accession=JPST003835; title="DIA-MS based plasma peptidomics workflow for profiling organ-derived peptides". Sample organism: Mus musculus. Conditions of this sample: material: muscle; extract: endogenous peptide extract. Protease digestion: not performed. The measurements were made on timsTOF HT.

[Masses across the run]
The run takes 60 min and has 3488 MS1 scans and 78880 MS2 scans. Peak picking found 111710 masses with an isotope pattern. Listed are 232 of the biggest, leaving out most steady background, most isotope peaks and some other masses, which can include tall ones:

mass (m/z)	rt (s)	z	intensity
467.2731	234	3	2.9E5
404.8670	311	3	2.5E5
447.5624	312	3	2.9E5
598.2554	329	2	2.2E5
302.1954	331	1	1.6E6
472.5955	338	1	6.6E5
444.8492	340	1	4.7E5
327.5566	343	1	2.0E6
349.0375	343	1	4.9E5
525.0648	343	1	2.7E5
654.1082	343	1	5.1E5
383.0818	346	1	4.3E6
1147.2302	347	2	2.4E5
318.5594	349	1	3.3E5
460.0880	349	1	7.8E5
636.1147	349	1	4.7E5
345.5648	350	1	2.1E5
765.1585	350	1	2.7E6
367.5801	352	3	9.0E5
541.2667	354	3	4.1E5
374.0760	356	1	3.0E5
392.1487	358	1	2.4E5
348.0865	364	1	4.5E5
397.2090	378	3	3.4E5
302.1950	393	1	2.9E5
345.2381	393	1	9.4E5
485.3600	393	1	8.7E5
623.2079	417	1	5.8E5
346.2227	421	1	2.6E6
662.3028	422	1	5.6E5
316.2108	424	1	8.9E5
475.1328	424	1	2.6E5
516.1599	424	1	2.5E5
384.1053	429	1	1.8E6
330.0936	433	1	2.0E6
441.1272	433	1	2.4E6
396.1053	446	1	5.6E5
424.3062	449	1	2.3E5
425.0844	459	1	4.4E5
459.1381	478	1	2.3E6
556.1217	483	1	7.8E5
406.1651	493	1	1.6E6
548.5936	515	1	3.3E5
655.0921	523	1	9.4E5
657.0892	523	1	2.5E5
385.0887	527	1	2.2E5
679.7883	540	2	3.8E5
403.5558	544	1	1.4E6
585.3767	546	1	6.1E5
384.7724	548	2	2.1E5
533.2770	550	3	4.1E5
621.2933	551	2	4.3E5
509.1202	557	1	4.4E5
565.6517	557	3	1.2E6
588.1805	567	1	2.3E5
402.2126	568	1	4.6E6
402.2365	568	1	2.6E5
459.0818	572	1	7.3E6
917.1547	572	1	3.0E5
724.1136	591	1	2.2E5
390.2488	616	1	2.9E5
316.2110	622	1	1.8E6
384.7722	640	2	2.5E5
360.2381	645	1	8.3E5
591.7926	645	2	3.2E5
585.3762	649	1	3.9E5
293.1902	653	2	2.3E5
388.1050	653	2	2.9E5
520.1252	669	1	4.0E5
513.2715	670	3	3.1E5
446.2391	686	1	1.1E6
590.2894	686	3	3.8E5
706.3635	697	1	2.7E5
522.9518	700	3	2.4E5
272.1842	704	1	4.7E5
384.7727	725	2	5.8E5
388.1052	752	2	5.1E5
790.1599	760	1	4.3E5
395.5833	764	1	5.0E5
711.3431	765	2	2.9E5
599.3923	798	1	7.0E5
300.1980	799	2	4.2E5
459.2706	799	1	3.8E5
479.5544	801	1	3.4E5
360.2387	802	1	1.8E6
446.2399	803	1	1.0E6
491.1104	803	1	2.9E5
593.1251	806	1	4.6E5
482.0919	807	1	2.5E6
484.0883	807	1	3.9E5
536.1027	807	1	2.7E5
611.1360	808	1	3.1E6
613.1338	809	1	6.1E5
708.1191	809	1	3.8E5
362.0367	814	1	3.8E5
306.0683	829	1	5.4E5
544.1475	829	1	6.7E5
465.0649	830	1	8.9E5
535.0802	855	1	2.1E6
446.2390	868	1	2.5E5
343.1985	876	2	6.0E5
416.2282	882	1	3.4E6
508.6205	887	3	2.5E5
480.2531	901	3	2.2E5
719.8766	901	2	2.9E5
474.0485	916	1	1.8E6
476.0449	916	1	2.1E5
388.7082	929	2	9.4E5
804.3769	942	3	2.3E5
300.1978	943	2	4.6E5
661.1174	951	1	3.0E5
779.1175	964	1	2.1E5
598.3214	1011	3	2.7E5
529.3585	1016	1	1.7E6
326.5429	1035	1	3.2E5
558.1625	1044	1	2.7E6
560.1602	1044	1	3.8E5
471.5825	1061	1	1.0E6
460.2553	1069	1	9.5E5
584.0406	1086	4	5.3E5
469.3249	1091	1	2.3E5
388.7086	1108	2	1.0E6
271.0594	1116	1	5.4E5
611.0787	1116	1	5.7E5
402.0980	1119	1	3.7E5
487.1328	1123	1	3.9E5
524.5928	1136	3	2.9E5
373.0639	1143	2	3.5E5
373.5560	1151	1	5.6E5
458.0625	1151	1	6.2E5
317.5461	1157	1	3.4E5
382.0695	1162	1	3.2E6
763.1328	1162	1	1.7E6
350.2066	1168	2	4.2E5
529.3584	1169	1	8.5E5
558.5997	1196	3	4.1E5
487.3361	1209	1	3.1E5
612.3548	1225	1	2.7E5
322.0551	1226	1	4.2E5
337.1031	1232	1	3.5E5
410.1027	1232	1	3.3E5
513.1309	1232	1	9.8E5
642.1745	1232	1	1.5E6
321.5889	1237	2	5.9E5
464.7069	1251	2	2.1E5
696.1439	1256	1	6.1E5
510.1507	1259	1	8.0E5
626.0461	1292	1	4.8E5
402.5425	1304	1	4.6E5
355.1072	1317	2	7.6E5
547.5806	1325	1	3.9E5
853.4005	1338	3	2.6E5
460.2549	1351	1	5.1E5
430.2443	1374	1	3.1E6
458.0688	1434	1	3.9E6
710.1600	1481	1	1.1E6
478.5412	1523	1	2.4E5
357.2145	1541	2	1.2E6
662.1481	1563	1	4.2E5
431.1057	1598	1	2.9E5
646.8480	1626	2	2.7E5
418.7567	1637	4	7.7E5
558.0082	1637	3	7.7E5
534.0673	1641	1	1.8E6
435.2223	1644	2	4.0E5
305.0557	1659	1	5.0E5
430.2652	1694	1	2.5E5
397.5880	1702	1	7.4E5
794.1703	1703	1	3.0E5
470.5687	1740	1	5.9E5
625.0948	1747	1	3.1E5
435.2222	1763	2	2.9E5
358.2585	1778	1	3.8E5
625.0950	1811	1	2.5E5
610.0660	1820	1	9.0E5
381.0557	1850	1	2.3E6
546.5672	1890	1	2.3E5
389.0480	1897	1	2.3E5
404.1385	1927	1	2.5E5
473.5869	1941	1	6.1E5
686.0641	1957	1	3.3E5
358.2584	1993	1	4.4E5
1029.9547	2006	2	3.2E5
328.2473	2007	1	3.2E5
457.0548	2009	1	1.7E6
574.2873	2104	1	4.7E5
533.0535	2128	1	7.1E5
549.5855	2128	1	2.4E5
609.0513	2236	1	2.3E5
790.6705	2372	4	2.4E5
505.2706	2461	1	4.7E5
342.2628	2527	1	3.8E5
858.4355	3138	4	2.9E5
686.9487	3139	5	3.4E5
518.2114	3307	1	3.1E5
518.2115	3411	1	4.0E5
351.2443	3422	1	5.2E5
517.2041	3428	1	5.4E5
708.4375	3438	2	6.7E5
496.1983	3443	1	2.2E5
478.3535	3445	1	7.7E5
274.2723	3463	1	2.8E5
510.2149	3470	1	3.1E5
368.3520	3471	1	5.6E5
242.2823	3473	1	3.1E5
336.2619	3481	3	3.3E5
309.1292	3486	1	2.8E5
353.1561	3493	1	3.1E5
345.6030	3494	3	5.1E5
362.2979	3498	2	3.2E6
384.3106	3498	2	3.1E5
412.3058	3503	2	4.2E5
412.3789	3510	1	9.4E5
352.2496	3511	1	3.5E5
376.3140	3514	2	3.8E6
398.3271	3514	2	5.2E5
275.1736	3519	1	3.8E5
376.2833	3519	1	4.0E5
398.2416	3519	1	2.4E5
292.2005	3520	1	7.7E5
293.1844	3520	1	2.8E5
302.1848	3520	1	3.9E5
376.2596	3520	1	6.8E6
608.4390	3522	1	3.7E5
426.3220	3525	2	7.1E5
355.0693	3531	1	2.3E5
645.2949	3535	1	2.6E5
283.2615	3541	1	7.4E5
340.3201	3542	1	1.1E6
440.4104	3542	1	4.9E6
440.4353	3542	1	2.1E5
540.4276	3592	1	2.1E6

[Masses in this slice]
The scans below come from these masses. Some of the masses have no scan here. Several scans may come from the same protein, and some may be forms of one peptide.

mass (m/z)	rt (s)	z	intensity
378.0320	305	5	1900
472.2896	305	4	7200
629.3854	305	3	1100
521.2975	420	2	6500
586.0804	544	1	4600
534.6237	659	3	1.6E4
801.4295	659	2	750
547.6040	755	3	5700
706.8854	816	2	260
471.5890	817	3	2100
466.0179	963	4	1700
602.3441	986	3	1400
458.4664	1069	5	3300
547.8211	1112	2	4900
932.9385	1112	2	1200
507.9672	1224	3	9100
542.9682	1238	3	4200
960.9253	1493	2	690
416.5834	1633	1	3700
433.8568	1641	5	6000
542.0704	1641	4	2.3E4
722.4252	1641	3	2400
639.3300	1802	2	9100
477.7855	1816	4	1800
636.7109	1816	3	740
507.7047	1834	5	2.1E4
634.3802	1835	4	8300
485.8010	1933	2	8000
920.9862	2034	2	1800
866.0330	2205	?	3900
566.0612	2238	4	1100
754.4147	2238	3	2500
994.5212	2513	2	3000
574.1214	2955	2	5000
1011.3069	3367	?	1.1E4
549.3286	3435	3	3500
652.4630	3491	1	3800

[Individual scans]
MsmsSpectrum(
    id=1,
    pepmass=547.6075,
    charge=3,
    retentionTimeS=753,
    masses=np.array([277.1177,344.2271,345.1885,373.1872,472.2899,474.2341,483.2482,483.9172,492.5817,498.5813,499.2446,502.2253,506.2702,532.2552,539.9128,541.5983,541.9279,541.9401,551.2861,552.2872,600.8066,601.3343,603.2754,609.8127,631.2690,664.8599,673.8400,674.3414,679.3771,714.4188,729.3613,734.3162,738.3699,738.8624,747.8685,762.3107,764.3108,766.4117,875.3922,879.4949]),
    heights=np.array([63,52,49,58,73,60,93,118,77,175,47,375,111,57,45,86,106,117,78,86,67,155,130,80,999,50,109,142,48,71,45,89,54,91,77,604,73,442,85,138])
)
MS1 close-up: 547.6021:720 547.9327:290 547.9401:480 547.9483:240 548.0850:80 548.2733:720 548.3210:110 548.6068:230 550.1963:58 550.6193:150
Annotated peaks:
551.29 y4
679.38 y5
766.41 y6
879.49 y7
373.19 b3
502.23 b4
631.27 b5
762.31 b6
875.39 b7
609.81 b10++
673.84 b11++
738.37 b12++
277.12 y2-H2O
600.81 b10-H2O++
729.36 b12-H2O++
345.19 a3
474.23 a4
603.28 a5
734.32 a6
541.60 precursor-H2O+++
541.93 precursor-NH3+++
344.23 int SKK
472.29 int SKKQ
674.34 b11++ 13C
Candidate sequences:
1. RDTEEMLSKKQEF (0.99)
Source protein: Charged multivesicular body protein 4b (Chmp4b, Q9D8B3)

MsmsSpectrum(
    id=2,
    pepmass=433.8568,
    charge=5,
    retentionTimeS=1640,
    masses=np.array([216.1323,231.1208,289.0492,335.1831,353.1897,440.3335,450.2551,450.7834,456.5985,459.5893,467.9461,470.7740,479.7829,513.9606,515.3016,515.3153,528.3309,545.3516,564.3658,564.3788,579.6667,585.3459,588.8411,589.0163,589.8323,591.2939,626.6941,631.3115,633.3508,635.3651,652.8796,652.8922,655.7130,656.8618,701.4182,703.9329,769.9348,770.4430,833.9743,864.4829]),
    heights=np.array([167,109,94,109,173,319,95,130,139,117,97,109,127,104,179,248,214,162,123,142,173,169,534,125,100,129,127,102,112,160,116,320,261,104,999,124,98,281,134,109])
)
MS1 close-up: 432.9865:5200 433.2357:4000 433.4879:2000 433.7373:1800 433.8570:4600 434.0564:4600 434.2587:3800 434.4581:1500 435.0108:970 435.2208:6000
Annotated peaks:
545.35 y4
450.78 y7++
515.30 y8++
588.84 y9++
652.89 y10++
701.42 y11++
467.95 y11+++
769.93 y12++
585.35 y14+++
633.35 b11++
626.69 b16+++
528.33 y4-NH3
216.13 int SK
631.31 int PKFEE
Candidate sequences:
1. LANLSKHPKFEEILTRLR (0.99)
Source protein: Creatine kinase M-type (Ckm, P07310)

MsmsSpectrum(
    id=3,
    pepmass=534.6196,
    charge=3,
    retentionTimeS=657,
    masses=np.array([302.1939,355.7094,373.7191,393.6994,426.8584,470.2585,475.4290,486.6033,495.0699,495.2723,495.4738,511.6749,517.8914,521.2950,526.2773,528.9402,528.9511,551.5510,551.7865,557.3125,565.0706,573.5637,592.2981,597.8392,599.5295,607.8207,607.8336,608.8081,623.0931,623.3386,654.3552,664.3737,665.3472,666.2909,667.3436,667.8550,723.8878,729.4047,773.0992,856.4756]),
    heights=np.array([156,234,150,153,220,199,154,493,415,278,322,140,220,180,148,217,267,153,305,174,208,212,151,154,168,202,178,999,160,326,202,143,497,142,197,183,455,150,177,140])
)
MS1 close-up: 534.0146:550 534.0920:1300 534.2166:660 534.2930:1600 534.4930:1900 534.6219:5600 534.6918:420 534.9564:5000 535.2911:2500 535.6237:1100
Annotated peaks:
470.26 y8++
551.79 y9++
608.81 y10++
665.35 y11++
729.40 y12++
486.60 y12+++
667.34 b12++
723.89 b13++
528.94 precursor-NH3+++
Candidate sequences:
1. GSKINYTENRAVLH (0.99)
Source protein: Glucose-6-phosphate isomerase (Gpi, P06745)

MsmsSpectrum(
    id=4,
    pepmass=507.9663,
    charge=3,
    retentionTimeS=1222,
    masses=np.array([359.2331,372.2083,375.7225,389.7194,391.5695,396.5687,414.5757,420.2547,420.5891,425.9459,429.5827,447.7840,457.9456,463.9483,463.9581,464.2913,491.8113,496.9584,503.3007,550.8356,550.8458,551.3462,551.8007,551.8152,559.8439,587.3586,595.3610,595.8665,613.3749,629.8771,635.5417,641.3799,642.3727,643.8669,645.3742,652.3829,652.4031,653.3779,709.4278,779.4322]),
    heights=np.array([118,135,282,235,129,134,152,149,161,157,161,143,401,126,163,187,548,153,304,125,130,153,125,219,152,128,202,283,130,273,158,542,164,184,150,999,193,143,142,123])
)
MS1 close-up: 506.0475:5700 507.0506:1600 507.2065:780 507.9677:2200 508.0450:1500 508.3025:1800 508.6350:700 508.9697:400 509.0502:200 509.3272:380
Annotated peaks:
389.72 b8++
503.30 b10++
559.84 b11++
595.36 b12++
652.38 b13++
550.84 b11-H2O++
643.87 b13-NH3++
595.87 b12++ 13C
Candidate sequences:
1. TGLRGGVHVKLANLS (0.90)
Source protein: Creatine kinase M-type (Ckm, P07310)

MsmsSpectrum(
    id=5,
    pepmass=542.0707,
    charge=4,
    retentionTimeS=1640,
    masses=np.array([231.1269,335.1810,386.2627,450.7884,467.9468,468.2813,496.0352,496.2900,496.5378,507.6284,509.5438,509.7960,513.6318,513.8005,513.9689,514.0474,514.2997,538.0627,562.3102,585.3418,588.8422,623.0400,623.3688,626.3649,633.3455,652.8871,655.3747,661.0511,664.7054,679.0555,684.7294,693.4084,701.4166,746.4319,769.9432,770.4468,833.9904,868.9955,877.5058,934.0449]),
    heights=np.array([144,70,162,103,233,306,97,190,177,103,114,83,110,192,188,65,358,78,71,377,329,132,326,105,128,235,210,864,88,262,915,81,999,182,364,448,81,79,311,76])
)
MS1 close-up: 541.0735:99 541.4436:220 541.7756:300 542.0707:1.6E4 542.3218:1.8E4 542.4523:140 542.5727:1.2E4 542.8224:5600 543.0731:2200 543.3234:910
The same neutral mass as scan 2, at another charge and at about the same time. Recurring here: scan 2's b11++, y7++, y9++, y10++, y11++, y11+++, y12++ and y14+++.
Annotated peaks:
386.26 y6++
450.79 y7++
588.84 y9++
652.89 y10++
701.42 y11++
467.95 y11+++
769.94 y12++
513.63 y12+++
833.99 y13++
877.51 y14++
585.34 y14+++
934.04 y15++
623.04 y15+++
661.05 y16+++
684.73 y17+++
513.80 y17++++
633.35 b11++
869.00 y14-NH3++
746.43 b7-H2O
468.28 y11+++ 13C
513.97 y12+++ 13C
514.05 y17++++ 13C
770.45 y12++ 13C
Candidate sequences:
1. LANLSKHPKFEEILTRLR (0.99)
Source protein: Creatine kinase M-type (Ckm, P07310)

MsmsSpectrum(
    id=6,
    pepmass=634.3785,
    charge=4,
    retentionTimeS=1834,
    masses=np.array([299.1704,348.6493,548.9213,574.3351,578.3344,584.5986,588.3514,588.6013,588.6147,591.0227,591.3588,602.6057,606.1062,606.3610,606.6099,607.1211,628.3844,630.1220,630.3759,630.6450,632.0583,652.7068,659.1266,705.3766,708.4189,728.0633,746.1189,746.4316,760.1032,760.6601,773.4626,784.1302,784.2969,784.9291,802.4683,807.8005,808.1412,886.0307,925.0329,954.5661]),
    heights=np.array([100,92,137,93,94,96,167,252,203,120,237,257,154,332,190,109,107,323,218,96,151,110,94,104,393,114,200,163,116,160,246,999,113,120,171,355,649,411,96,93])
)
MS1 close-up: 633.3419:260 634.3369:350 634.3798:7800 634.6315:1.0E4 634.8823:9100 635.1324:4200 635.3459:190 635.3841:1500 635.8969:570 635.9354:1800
Compared with scan 5, this peptide measures about 369.23 Da heavier. Shifted by that mass, divided by the ion's charge: that scan's y9++ to 773.46 (y12++ here), y11++ to 886.03 (y14++ here), y11+++ to 591.02 (y14+++ here), y12++ to 954.57 (y15++ here), y14+++ to 708.42 (y17+++ here).
Annotated peaks:
773.46 y12++
886.03 y14++
591.02 y14+++
954.57 y15++
708.42 y17+++
746.12 y18+++
784.13 y19+++
588.35 y19++++
807.80 y20+++
606.11 y20++++
299.17 b3
746.43 b7-H2O
630.12 precursor-NH3++++
588.60 y19++++ 13C
591.36 y14+++ 13C
606.36 y20++++ 13C
606.61 y20++++ 13C2
630.38 precursor-NH3++++ 13C
808.14 y20+++ 13C
Candidate sequences:
1. LANLSKHPKFEEILTRLRLQK (0.90)
Source protein: Creatine kinase M-type (Ckm, P07310)

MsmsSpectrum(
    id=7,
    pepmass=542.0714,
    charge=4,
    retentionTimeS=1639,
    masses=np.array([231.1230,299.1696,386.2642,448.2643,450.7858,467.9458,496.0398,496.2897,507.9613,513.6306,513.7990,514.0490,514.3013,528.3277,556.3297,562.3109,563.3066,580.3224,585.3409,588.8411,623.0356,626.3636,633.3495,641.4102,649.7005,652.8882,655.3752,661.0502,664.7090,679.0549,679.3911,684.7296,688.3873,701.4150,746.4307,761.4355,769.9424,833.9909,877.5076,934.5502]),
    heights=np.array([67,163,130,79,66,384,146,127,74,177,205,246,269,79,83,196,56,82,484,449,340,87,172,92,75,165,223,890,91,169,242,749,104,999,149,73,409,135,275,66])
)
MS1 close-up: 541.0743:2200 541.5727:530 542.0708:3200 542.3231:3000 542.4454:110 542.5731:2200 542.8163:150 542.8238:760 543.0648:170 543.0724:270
Same precursor as scan 5 and at about the same time. Recurring here: that scan's y12+++, y13++, y14++, y14+++, y15+++, y16+++, y17+++ and y17++++.
Annotated peaks:
386.26 y6++
450.79 y7++
588.84 y9++
652.89 y10++
701.42 y11++
467.95 y11+++
769.94 y12++
513.63 y12+++
833.99 y13++
556.33 y13+++
877.51 y14++
585.34 y14+++
623.04 y15+++
661.05 y16+++
496.04 y16++++
684.73 y17+++
513.80 y17++++
299.17 b3
633.35 b11++
528.33 y4-NH3
641.41 y5-NH3
580.32 y9-NH3++
761.44 y12-NH3++
746.43 b7-H2O
496.29 y16++++ 13C
514.05 y17++++ 13C
514.30 y17++++ 13C2
Candidate sequences:
1. LANLSKHPKFEEILTRLR (0.99)
Source protein: Creatine kinase M-type (Ckm, P07310)

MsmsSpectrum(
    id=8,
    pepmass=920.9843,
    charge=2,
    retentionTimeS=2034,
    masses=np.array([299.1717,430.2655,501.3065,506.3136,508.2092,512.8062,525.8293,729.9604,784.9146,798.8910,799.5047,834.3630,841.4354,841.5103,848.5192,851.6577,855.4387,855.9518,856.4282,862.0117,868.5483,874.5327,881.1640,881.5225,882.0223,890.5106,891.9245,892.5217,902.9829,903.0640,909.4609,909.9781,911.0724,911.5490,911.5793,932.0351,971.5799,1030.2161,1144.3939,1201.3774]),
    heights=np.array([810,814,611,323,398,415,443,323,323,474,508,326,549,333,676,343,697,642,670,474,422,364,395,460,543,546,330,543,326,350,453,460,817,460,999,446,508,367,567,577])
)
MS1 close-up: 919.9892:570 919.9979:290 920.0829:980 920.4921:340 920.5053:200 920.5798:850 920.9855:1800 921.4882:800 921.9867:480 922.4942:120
Annotated peaks:
430.27 y5
501.31 y6
799.50 y9
971.58 y11
798.89 b18++
855.44 b19++
508.21 b5-H2O
Candidate sequences:
1. YSTSSSSGLTAGKIAGAGLL (0.90)
Source protein: MICOS complex subunit Mic60 (Immt, Q8CAQ8)

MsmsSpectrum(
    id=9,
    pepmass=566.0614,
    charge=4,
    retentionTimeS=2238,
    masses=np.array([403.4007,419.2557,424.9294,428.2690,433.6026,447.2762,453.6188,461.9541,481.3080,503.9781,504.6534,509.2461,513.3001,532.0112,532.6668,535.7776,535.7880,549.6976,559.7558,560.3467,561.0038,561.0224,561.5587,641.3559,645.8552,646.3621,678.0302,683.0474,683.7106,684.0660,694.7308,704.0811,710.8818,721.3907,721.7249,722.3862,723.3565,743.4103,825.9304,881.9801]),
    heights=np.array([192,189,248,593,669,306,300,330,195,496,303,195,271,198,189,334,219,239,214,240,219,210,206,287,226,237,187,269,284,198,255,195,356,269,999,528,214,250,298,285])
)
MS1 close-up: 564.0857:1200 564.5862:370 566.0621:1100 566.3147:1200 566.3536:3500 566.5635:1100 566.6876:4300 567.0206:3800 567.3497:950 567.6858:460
Annotated peaks:
645.86 y11++
881.98 y15++
683.05 y18+++
721.39 y19+++
743.41 b7
561.56 precursor-H2O++++
646.36 y11++ 13C
Candidate sequences:
1. VDGVKLMVEMEKKLEKGQSI (0.90)
Source protein: Creatine kinase M-type (Ckm, P07310)

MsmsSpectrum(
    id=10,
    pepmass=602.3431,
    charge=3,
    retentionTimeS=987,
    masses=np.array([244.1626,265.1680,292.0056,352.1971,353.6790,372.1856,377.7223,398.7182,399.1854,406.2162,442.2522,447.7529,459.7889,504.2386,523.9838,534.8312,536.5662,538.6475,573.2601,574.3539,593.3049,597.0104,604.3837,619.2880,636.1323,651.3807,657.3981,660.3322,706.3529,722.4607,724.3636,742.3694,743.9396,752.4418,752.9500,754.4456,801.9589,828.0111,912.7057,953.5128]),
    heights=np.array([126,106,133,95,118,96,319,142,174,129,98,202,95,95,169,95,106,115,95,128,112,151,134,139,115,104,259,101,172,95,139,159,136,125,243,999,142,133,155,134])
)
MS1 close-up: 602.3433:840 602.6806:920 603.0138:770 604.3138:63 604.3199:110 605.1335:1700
Annotated peaks:
244.16 y2
657.40 y6
754.45 y7
377.72 y7++
752.44 y14++
399.19 b4
742.37 b7
743.94 y14-NH3++
724.36 b7-H2O
651.38 int PQKSPL
Candidate sequences:
1. [Acetyl]-ATSPQKSPLVPKSPTPK (0.90)
Source protein: Alpha-parvin (Parva, Q9EPC1)

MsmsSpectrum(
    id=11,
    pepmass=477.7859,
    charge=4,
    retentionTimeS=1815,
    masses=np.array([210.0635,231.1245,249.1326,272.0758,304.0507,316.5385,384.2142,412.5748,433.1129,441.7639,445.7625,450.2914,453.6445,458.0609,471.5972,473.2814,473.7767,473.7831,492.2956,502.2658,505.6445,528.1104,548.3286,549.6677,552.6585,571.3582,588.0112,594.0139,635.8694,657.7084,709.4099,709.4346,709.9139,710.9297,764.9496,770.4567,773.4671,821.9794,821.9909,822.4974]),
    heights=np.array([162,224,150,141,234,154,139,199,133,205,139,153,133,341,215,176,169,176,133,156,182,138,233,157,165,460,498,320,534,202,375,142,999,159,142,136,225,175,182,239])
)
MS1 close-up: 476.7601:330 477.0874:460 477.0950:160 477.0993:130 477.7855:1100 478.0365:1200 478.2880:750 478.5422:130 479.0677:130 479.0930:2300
Annotated peaks:
450.29 y7++
571.36 y9++
635.87 y10++
709.41 y11++
473.28 y11+++
773.47 y12++
821.99 y13++
548.33 y13+++
594.01 y14+++
445.76 y14++++
384.21 b6++
588.01 b14+++
764.95 y12-NH3++
249.13 b2-NH3
502.27 int PKFE
822.50 y13++ 13C
Candidate sequences:
1. KHPKFEEILTRLRLQ (0.99)
Source protein: Creatine kinase M-type (Ckm, P07310)

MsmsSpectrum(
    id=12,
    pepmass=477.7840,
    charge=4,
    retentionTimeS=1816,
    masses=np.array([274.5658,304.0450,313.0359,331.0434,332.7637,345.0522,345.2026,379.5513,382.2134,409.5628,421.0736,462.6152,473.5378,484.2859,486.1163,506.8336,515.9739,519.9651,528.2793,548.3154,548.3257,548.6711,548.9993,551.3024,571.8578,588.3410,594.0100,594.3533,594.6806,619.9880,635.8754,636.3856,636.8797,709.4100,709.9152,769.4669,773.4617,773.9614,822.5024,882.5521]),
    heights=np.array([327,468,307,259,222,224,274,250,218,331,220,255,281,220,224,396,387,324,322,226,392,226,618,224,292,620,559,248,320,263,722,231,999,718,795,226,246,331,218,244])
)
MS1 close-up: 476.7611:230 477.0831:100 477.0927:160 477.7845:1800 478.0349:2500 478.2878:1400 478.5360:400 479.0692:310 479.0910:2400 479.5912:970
Same precursor as scan 11 and at about the same time. The peaks in common include scan 11's y10++, y11++, y12++, y13+++ and y14+++.
Annotated peaks:
506.83 y8++
635.88 y10++
709.41 y11++
773.46 y12++
515.97 y12+++
548.33 y13+++
594.01 y14+++
769.47 y6-NH3
882.55 y7-NH3
345.20 b3-H2O
709.92 y11++ 13C
773.96 y12++ 13C
Candidate sequences:
1. KHPKFEEILTRLRLQ (0.90)
Source protein: Creatine kinase M-type (Ckm, P07310)

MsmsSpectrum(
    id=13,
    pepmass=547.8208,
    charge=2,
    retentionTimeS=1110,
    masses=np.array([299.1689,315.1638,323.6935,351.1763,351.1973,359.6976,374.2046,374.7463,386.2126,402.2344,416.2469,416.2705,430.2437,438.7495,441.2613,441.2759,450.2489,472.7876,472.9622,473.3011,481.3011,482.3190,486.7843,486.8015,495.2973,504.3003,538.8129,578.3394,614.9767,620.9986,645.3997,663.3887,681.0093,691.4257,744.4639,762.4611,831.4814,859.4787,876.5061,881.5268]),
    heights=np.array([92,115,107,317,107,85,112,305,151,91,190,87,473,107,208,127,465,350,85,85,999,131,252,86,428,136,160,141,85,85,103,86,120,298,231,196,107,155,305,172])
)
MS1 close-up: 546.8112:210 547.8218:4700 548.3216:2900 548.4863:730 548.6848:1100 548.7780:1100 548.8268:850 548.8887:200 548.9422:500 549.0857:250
Annotated peaks:
645.40 y6
744.46 y7
881.53 y8
441.26 y8++
351.18 b4
450.25 b5
578.34 b6
691.43 b7
762.46 b8
876.51 b9
438.75 b9++
495.30 b10++
315.16 y3-H2O
859.48 b9-NH3
430.24 b9-NH3++
486.78 b10-NH3++
538.81 precursor-H2O++
299.17 int LAN
Candidate sequences:
1. GGVHVKLANLS (0.99)
Source protein: Creatine kinase M-type (Ckm, P07310)

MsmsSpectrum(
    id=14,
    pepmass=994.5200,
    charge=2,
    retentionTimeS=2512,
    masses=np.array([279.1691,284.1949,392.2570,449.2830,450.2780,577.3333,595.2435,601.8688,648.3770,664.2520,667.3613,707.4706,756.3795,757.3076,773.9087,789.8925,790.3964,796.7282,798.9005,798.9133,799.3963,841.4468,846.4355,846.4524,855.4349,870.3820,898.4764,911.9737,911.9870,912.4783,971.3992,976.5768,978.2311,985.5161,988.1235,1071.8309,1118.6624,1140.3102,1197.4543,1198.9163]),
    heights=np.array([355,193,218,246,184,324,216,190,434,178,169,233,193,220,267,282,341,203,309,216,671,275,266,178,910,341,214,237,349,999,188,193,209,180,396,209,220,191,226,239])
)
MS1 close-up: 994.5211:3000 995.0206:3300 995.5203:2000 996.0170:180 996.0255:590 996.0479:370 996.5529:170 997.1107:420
Compared with scan 8, this peptide measures about 147.07 Da heavier. Recurring here: scan 8's b18++ and b19++. Moved by the same mass: scan 8's y5 to 577.33 (y6 here), y6 to 648.38 (y7 here), y11 to 1118.66 (y12 here).
Annotated peaks:
279.17 y2
392.26 y3
449.28 y4
577.33 y6
648.38 y7
1118.66 y12
757.31 b8
870.38 b9
798.90 b18++
855.43 b19++
911.99 b20++
595.24 b6-H2O
789.89 b18-H2O++
790.40 b18-NH3++
846.44 b19-H2O++
985.52 precursor-H2O++
Candidate sequences:
1. YSTSSSSGLTAGKIAGAGLLF (0.90)
Source protein: MICOS complex subunit Mic60 (Immt, Q8CAQ8)

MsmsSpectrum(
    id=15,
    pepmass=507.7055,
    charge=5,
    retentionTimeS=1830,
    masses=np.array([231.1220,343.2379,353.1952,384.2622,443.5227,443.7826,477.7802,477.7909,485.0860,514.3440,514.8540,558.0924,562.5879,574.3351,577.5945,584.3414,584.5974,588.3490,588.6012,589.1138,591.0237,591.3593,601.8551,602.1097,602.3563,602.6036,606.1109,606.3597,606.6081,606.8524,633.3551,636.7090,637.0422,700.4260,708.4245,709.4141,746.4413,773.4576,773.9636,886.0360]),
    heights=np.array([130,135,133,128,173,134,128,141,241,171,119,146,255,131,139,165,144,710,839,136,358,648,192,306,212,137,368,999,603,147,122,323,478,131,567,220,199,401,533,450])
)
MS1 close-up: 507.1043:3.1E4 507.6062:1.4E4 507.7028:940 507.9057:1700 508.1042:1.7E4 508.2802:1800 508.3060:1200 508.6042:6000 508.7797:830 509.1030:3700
The same neutral mass as scan 6, at another charge and at about the same time. The peaks in common include scan 6's y12++, y14++, y14+++ and y17+++.
Annotated peaks:
514.34 y8++
773.46 y12++
886.04 y14++
591.02 y14+++
636.71 y15+++
708.42 y17+++
485.09 y20^5
633.36 b11++
746.44 b7-H2O
353.20 int SKH
591.36 y14+++ 13C
637.04 y15+++ 13C
773.96 y12++ 13C
Candidate sequences:
1. LANLSKHPKFEEILTRLRLQK (0.90)
Source protein: Creatine kinase M-type (Ckm, P07310)

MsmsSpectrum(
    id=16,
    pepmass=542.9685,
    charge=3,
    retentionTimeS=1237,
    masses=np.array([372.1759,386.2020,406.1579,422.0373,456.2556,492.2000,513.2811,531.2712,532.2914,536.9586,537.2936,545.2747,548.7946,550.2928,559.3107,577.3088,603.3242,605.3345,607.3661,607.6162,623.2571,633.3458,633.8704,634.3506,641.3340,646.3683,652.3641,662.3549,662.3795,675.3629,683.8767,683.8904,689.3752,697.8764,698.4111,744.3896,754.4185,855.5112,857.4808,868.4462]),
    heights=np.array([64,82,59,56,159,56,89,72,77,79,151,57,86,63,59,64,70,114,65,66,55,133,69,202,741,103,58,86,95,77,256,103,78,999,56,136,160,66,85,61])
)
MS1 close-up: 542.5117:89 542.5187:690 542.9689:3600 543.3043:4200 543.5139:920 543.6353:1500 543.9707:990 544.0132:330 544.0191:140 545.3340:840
Annotated peaks:
386.20 b4
641.33 b11++
697.88 b12++
754.42 b13++
548.79 y9-NH3++
633.35 b6-H2O
689.38 b12-NH3++
536.96 precursor-H2O+++
537.29 precursor-NH3+++
372.18 int EEI
406.16 int FEE
744.39 int PKFEEI
Candidate sequences:
1. ANLSKHPKFEEILT (0.85)
Source protein: Creatine kinase M-type (Ckm, P07310)

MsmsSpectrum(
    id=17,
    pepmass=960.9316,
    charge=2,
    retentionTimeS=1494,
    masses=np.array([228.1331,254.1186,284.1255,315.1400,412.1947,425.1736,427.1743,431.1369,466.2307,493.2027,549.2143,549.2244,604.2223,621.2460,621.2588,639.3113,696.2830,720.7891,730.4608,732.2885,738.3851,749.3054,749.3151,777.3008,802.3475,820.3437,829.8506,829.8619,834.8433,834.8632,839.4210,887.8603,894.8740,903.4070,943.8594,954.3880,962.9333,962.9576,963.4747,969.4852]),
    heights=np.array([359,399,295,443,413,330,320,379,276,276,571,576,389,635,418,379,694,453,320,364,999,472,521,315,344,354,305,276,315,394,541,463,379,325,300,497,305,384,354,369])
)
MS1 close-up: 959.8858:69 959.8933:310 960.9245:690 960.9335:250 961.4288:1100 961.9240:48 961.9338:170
Annotated peaks:
549.21 y5
696.28 y6
228.13 b2
639.31 b6
738.39 b7
839.42 b8
431.14 y4-NH3
284.13 int PGE
Candidate sequences:
1. NIPGEQVTEEQFTDEQG (0.90)
Source protein: Ankyrin-1 (Ank1, Q02357)

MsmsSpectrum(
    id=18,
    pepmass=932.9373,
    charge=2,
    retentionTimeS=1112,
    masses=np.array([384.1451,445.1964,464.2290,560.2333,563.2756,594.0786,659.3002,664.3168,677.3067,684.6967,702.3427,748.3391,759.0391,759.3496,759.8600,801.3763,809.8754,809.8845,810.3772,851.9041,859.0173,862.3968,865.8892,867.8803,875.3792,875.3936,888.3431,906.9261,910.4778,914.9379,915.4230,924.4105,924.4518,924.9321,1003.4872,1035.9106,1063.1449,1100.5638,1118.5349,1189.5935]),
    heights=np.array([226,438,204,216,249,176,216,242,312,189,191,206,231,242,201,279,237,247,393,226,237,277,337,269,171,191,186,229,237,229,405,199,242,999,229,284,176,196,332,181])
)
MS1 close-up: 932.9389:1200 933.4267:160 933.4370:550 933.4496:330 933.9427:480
Annotated peaks:
563.28 y5
677.31 y6
748.34 y7
862.40 y8
1003.49 b8
702.34 b12++
759.35 b13++
809.88 b14++
445.20 y4-NH3
659.30 y6-H2O
801.38 b14-NH3++
865.89 b15-NH3++
924.41 precursor-NH3++
810.38 b14++ 13C
Candidate sequences:
1. EFQREALENANTNTEV (0.90)
Source protein: Charged multivesicular body protein 4b (Chmp4b, Q9D8B3)

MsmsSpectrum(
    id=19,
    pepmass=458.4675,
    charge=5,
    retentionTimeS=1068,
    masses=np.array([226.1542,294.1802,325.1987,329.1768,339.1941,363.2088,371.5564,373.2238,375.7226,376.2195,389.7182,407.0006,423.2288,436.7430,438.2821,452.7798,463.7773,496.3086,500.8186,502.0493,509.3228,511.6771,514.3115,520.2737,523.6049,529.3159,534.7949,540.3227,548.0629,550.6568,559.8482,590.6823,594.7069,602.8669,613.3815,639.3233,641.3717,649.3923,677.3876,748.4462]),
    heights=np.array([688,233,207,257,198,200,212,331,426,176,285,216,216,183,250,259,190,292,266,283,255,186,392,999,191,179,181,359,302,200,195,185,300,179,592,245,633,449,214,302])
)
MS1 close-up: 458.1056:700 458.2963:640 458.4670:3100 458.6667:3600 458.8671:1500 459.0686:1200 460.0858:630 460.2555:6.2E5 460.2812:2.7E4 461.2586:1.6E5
Annotated peaks:
423.23 y3
520.27 y4
329.18 y5++
436.74 y7++
641.37 b7
389.72 b8++
559.85 b11++
639.32 y5-H2O
613.38 a7
373.22 int PKF
Candidate sequences:
1. TGLRGGVHVKLANLSKHPKFE (0.90)
Source protein: Creatine kinase M-type (Ckm, P07310)

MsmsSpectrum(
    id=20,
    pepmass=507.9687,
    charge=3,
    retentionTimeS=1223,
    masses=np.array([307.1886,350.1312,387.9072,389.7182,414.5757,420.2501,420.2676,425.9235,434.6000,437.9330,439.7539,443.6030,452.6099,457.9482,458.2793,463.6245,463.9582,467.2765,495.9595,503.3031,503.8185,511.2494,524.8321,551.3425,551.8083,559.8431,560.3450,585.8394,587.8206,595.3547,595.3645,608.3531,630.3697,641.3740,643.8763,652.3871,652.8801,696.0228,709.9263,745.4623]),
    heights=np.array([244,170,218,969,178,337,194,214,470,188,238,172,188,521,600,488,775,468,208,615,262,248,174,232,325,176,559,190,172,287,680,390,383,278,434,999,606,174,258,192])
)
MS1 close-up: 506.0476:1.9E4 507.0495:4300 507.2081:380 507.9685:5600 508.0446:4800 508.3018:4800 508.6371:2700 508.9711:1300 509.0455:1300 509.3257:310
Same precursor as scan 4 and at about the same time. Shared peaks include that scan's b8++, b10++, b11++, b12++ and b13++.
Annotated peaks:
641.37 b7
389.72 b8++
503.30 b10++
559.84 b11++
595.36 b12++
652.39 b13++
467.28 b5-H2O
643.88 b13-NH3++
Candidate sequences:
1. TGLRGGVHVKLANLS (0.90)
Source protein: Creatine kinase M-type (Ckm, P07310)

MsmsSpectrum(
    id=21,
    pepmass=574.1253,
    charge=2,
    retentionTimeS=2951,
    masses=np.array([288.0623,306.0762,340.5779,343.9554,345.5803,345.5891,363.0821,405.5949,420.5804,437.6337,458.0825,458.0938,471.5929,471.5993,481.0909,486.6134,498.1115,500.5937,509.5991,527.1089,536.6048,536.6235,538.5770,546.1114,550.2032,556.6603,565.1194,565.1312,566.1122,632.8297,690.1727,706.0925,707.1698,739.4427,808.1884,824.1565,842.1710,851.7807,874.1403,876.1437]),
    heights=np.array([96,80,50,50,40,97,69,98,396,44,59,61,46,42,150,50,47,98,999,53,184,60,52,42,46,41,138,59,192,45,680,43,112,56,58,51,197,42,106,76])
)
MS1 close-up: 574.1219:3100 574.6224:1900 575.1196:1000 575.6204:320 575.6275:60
Annotated peaks: nothing assigned
Candidate sequences: none found

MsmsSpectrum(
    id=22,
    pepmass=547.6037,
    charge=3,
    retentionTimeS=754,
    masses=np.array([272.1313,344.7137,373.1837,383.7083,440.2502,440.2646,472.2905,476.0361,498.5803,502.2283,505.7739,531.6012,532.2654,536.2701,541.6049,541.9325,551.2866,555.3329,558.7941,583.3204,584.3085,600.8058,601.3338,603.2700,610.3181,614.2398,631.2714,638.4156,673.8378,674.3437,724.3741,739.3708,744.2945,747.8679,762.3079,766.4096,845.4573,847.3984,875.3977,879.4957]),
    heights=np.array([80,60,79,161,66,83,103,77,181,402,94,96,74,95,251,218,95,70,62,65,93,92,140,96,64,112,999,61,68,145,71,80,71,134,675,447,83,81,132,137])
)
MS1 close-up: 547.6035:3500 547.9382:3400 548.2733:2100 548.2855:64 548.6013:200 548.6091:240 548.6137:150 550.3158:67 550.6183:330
The same precursor as scan 1 and at about the same time. The peaks in common include scan 1's b4, b5, b6, b7, b11++, y4, y6 and y7.
Annotated peaks:
551.29 y4
766.41 y6
383.71 y6++
879.50 y7
440.25 y7++
505.77 y8++
272.13 b2
373.18 b3
502.23 b4
631.27 b5
762.31 b6
875.40 b7
673.84 b11++
614.24 b5-NH3
744.29 b6-H2O
600.81 b10-H2O++
603.27 a5
847.40 a7
541.60 precursor-H2O+++
541.93 precursor-NH3+++
472.29 int SKKQ
Candidate sequences:
1. RDTEEMLSKKQEF (0.99)
Source protein: Charged multivesicular body protein 4b (Chmp4b, Q9D8B3)

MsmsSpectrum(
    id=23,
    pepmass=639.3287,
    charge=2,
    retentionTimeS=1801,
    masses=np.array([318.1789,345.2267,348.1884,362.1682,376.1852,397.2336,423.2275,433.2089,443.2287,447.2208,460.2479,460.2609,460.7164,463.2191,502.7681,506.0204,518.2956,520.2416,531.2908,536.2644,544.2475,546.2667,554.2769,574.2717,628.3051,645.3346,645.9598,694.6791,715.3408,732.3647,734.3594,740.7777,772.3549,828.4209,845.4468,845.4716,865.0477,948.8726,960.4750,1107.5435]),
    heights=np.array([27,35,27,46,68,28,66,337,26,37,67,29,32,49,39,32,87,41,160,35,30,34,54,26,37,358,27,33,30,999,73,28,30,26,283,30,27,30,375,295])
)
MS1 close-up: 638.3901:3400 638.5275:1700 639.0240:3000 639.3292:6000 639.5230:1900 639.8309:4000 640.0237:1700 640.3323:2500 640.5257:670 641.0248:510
Annotated peaks:
345.23 y3
460.25 y4
531.29 y5
645.33 y6
732.36 y7
845.45 y8
423.23 y8++
960.48 y9
1107.54 y10
554.28 y10++
318.18 b3
433.21 b4
443.23 y4-NH3
628.31 y6-NH3
715.34 y7-NH3
828.42 y8-NH3
536.26 b10-H2O++
376.19 int FDI
463.22 int FDIS
Candidate sequences:
1. AVFDISNADRLG (0.99)
Source protein: Creatine kinase M-type (Ckm, P07310)

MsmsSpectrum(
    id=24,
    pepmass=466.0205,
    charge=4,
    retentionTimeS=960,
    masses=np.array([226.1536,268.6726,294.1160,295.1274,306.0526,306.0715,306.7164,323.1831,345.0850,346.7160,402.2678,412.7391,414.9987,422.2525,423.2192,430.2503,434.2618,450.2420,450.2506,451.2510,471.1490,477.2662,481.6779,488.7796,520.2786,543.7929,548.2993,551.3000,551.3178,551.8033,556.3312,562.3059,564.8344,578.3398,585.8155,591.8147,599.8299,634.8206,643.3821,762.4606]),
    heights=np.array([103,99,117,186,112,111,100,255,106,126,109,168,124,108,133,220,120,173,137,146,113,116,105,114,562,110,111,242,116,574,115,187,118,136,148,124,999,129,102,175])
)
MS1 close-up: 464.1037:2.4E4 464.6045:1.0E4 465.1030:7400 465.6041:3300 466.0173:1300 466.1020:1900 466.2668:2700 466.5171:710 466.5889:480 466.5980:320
Compared with scan 13, this peptide measures about 766.43 Da heavier. The peaks in common include scan 13's b5, b6 and b8.
Annotated peaks:
295.13 y2
423.22 y3
520.28 y4
585.82 y10++
412.74 y14++++
450.24 b5
578.34 b6
762.46 b8
422.25 a5
Candidate sequences:
1. GGVHVKLANLSKHPKFE (0.90)
Source protein: Creatine kinase M-type (Ckm, P07310)

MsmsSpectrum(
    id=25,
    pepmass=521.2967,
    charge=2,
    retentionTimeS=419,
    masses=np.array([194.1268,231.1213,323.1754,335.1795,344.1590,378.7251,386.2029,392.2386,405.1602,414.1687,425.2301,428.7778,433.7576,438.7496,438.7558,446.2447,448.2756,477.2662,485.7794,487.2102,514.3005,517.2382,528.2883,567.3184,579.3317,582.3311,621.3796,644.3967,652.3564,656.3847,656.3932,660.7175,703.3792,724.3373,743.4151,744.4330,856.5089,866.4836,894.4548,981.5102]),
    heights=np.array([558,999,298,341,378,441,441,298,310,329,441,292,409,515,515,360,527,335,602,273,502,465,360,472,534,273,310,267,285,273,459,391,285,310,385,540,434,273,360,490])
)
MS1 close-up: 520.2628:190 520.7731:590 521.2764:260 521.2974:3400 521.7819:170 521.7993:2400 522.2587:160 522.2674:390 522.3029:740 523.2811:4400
Annotated peaks:
528.29 y4
656.38 y5
743.42 y6
856.51 y7
485.78 y8++
386.20 b4
514.30 b5
438.76 b8++
477.27 y8-NH3++
Candidate sequences:
1. ANLSKHPKF (0.99)
Source protein: Creatine kinase M-type (Ckm, P07310)

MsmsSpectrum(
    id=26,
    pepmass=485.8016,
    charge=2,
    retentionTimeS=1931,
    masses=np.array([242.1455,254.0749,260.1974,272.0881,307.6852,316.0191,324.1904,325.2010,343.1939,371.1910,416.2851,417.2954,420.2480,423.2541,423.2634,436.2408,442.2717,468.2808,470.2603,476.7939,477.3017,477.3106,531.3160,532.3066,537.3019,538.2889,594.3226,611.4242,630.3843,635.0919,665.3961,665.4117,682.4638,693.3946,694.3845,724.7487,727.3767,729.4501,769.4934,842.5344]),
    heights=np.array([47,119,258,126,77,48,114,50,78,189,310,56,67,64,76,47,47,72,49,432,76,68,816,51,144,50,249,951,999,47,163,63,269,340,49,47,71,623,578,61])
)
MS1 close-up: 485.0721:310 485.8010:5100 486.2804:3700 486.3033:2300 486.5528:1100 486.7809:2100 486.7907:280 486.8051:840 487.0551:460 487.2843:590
Annotated peaks:
260.20 y2
416.29 y4
531.32 y5
630.38 y6
729.45 y7
842.53 y8
242.15 b2
420.25 b8++
324.19 b3-NH3
423.26 b4-NH3
537.30 b5-H2O
538.29 b5-NH3
594.32 b6-H2O
693.39 b7-H2O
694.38 b7-NH3
476.79 precursor-H2O++
371.19 int VVDG
Candidate sequences:
1. QLVVDGVKL (0.99)
Source protein: Creatine kinase M-type (Ckm, P07310)

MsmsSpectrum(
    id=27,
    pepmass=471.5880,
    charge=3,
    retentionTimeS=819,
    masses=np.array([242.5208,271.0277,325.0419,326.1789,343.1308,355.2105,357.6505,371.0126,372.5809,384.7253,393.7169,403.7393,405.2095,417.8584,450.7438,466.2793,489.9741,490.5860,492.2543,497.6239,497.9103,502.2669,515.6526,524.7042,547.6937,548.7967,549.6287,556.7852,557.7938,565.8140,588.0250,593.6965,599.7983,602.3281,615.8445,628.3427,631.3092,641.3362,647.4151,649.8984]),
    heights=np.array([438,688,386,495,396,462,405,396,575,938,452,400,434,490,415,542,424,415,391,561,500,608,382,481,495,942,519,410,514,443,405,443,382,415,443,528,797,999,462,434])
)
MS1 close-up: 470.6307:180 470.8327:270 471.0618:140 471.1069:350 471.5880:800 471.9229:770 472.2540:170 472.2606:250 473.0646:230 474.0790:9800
Annotated peaks:
557.79 y9++
326.18 b6++
641.34 b11++
548.80 y9-H2O++
Candidate sequences:
1. ANLSKHPKFEEI (0.90)
Source protein: Creatine kinase M-type (Ckm, P07310)

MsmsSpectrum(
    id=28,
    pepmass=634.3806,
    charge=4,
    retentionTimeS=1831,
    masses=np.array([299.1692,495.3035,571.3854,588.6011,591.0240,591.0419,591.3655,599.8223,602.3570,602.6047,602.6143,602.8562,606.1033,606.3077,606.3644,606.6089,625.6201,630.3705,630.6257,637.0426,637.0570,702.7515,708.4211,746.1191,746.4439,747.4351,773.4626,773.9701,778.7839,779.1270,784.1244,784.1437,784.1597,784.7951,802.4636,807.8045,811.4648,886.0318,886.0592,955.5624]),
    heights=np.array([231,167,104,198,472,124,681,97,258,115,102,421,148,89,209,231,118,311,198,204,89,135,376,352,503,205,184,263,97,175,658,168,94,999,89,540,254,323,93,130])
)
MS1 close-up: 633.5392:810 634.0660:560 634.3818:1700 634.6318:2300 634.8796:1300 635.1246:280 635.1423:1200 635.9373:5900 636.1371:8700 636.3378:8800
Same neutral mass as scan 15, at another charge and at about the same time. The peaks in common include scan 15's y12++, y14++, y14+++ and y17+++.
Annotated peaks:
773.46 y12++
886.03 y14++
591.02 y14+++
708.42 y17+++
746.12 y18+++
784.12 y19+++
807.80 y20+++
606.10 y20++++
299.17 b3
495.30 b9++
746.44 b7-H2O
773.97 y12++ 13C
Candidate sequences:
1. LANLSKHPKFEEILTRLRLQK (0.90)
Source protein: Creatine kinase M-type (Ckm, P07310)

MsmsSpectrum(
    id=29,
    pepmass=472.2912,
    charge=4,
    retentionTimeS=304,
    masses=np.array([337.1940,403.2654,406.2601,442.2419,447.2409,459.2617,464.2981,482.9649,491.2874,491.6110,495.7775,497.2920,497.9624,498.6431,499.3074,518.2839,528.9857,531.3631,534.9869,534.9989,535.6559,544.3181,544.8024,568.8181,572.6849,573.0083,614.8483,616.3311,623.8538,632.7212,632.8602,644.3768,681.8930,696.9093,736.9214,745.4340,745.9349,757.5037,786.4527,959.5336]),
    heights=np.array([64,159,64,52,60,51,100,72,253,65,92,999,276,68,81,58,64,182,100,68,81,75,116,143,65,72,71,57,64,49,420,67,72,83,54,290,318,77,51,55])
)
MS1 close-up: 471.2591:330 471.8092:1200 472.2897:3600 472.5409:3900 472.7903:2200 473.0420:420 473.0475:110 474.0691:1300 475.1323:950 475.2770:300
Annotated peaks:
403.27 y4
531.36 y5
518.28 y9++
568.82 y10++
632.86 y11++
696.91 y12++
745.43 y13++
497.29 y13+++
534.99 y14+++
572.68 y15+++
623.85 y11-H2O++
736.92 y13-NH3++
745.93 y13++ 13C
Candidate sequences:
1. AVLLPKKTETHHKAKGK (0.99)
Source protein: Histone H2A type 1-K (H2ac15, Q8CGP7)

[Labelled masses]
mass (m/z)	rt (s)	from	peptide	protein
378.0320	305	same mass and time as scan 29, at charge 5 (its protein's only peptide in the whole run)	AVLLPKKTETHHKAKGK	H2ac15 (rests on one peptide)
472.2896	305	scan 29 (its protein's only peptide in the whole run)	AVLLPKKTETHHKAKGK	H2ac15 (rests on one peptide)
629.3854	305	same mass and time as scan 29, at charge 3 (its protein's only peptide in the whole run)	AVLLPKKTETHHKAKGK	H2ac15 (rests on one peptide)
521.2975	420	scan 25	ANLSKHPKF	Ckm
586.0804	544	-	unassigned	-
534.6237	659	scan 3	GSKINYTENRAVLH	Gpi
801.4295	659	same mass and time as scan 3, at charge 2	GSKINYTENRAVLH	Gpi
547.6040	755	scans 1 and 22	RDTEEMLSKKQEF	Chmp4b
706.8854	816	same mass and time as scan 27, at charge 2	ANLSKHPKFEEI	Ckm
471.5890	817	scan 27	ANLSKHPKFEEI	Ckm
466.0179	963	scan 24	GGVHVKLANLSKHPKFE	Ckm
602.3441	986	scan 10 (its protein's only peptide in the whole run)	[Acetyl]-ATSPQKSPLVPKSPTPK	Parva (rests on one peptide)
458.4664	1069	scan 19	TGLRGGVHVKLANLSKHPKFE	Ckm
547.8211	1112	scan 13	GGVHVKLANLS	Ckm
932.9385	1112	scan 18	EFQREALENANTNTEV	Chmp4b
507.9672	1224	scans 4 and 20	TGLRGGVHVKLANLS	Ckm
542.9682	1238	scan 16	ANLSKHPKFEEILT	Ckm
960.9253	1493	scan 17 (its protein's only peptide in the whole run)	NIPGEQVTEEQFTDEQG	Ank1 (rests on one peptide)
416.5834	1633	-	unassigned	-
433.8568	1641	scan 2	LANLSKHPKFEEILTRLR	Ckm
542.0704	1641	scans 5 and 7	LANLSKHPKFEEILTRLR	Ckm
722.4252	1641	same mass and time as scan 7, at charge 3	LANLSKHPKFEEILTRLR	Ckm
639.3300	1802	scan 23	AVFDISNADRLG	Ckm
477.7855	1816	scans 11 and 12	KHPKFEEILTRLRLQ	Ckm
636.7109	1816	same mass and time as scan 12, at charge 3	KHPKFEEILTRLRLQ	Ckm
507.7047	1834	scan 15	LANLSKHPKFEEILTRLRLQK	Ckm
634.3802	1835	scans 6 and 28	LANLSKHPKFEEILTRLRLQK	Ckm
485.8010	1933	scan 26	QLVVDGVKL	Ckm
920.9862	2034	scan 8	YSTSSSSGLTAGKIAGAGLL	Immt
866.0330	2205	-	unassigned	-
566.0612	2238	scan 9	VDGVKLMVEMEKKLEKGQSI	Ckm
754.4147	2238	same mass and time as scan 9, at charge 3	VDGVKLMVEMEKKLEKGQSI	Ckm
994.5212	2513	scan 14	YSTSSSSGLTAGKIAGAGLLF	Immt
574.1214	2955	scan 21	unassigned	-
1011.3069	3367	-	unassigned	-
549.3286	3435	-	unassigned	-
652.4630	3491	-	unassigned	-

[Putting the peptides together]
- Scans 1, 18 and 22: 2 peptides of Charged multivesicular body protein 4b (Chmp4b, Q9D8B3). These scans cover residues 30-42 and 90-105 of its 224 residues.
- Scans 2, 4, 5, 6, 7, 9, 11, 12, 13, 15, 16, 19, 20, 23, 24, 25, 26, 27 and 28: 13 peptides of Creatine kinase M-type (Ckm, P07310). These scans cover residues 289-319, 332-343 and 351-373 of its 381 residues.
- Scans 8 and 14: 2 peptides of MICOS complex subunit Mic60 (Immt, Q8CAQ8). These scans cover residues 33-53 of its 757 residues.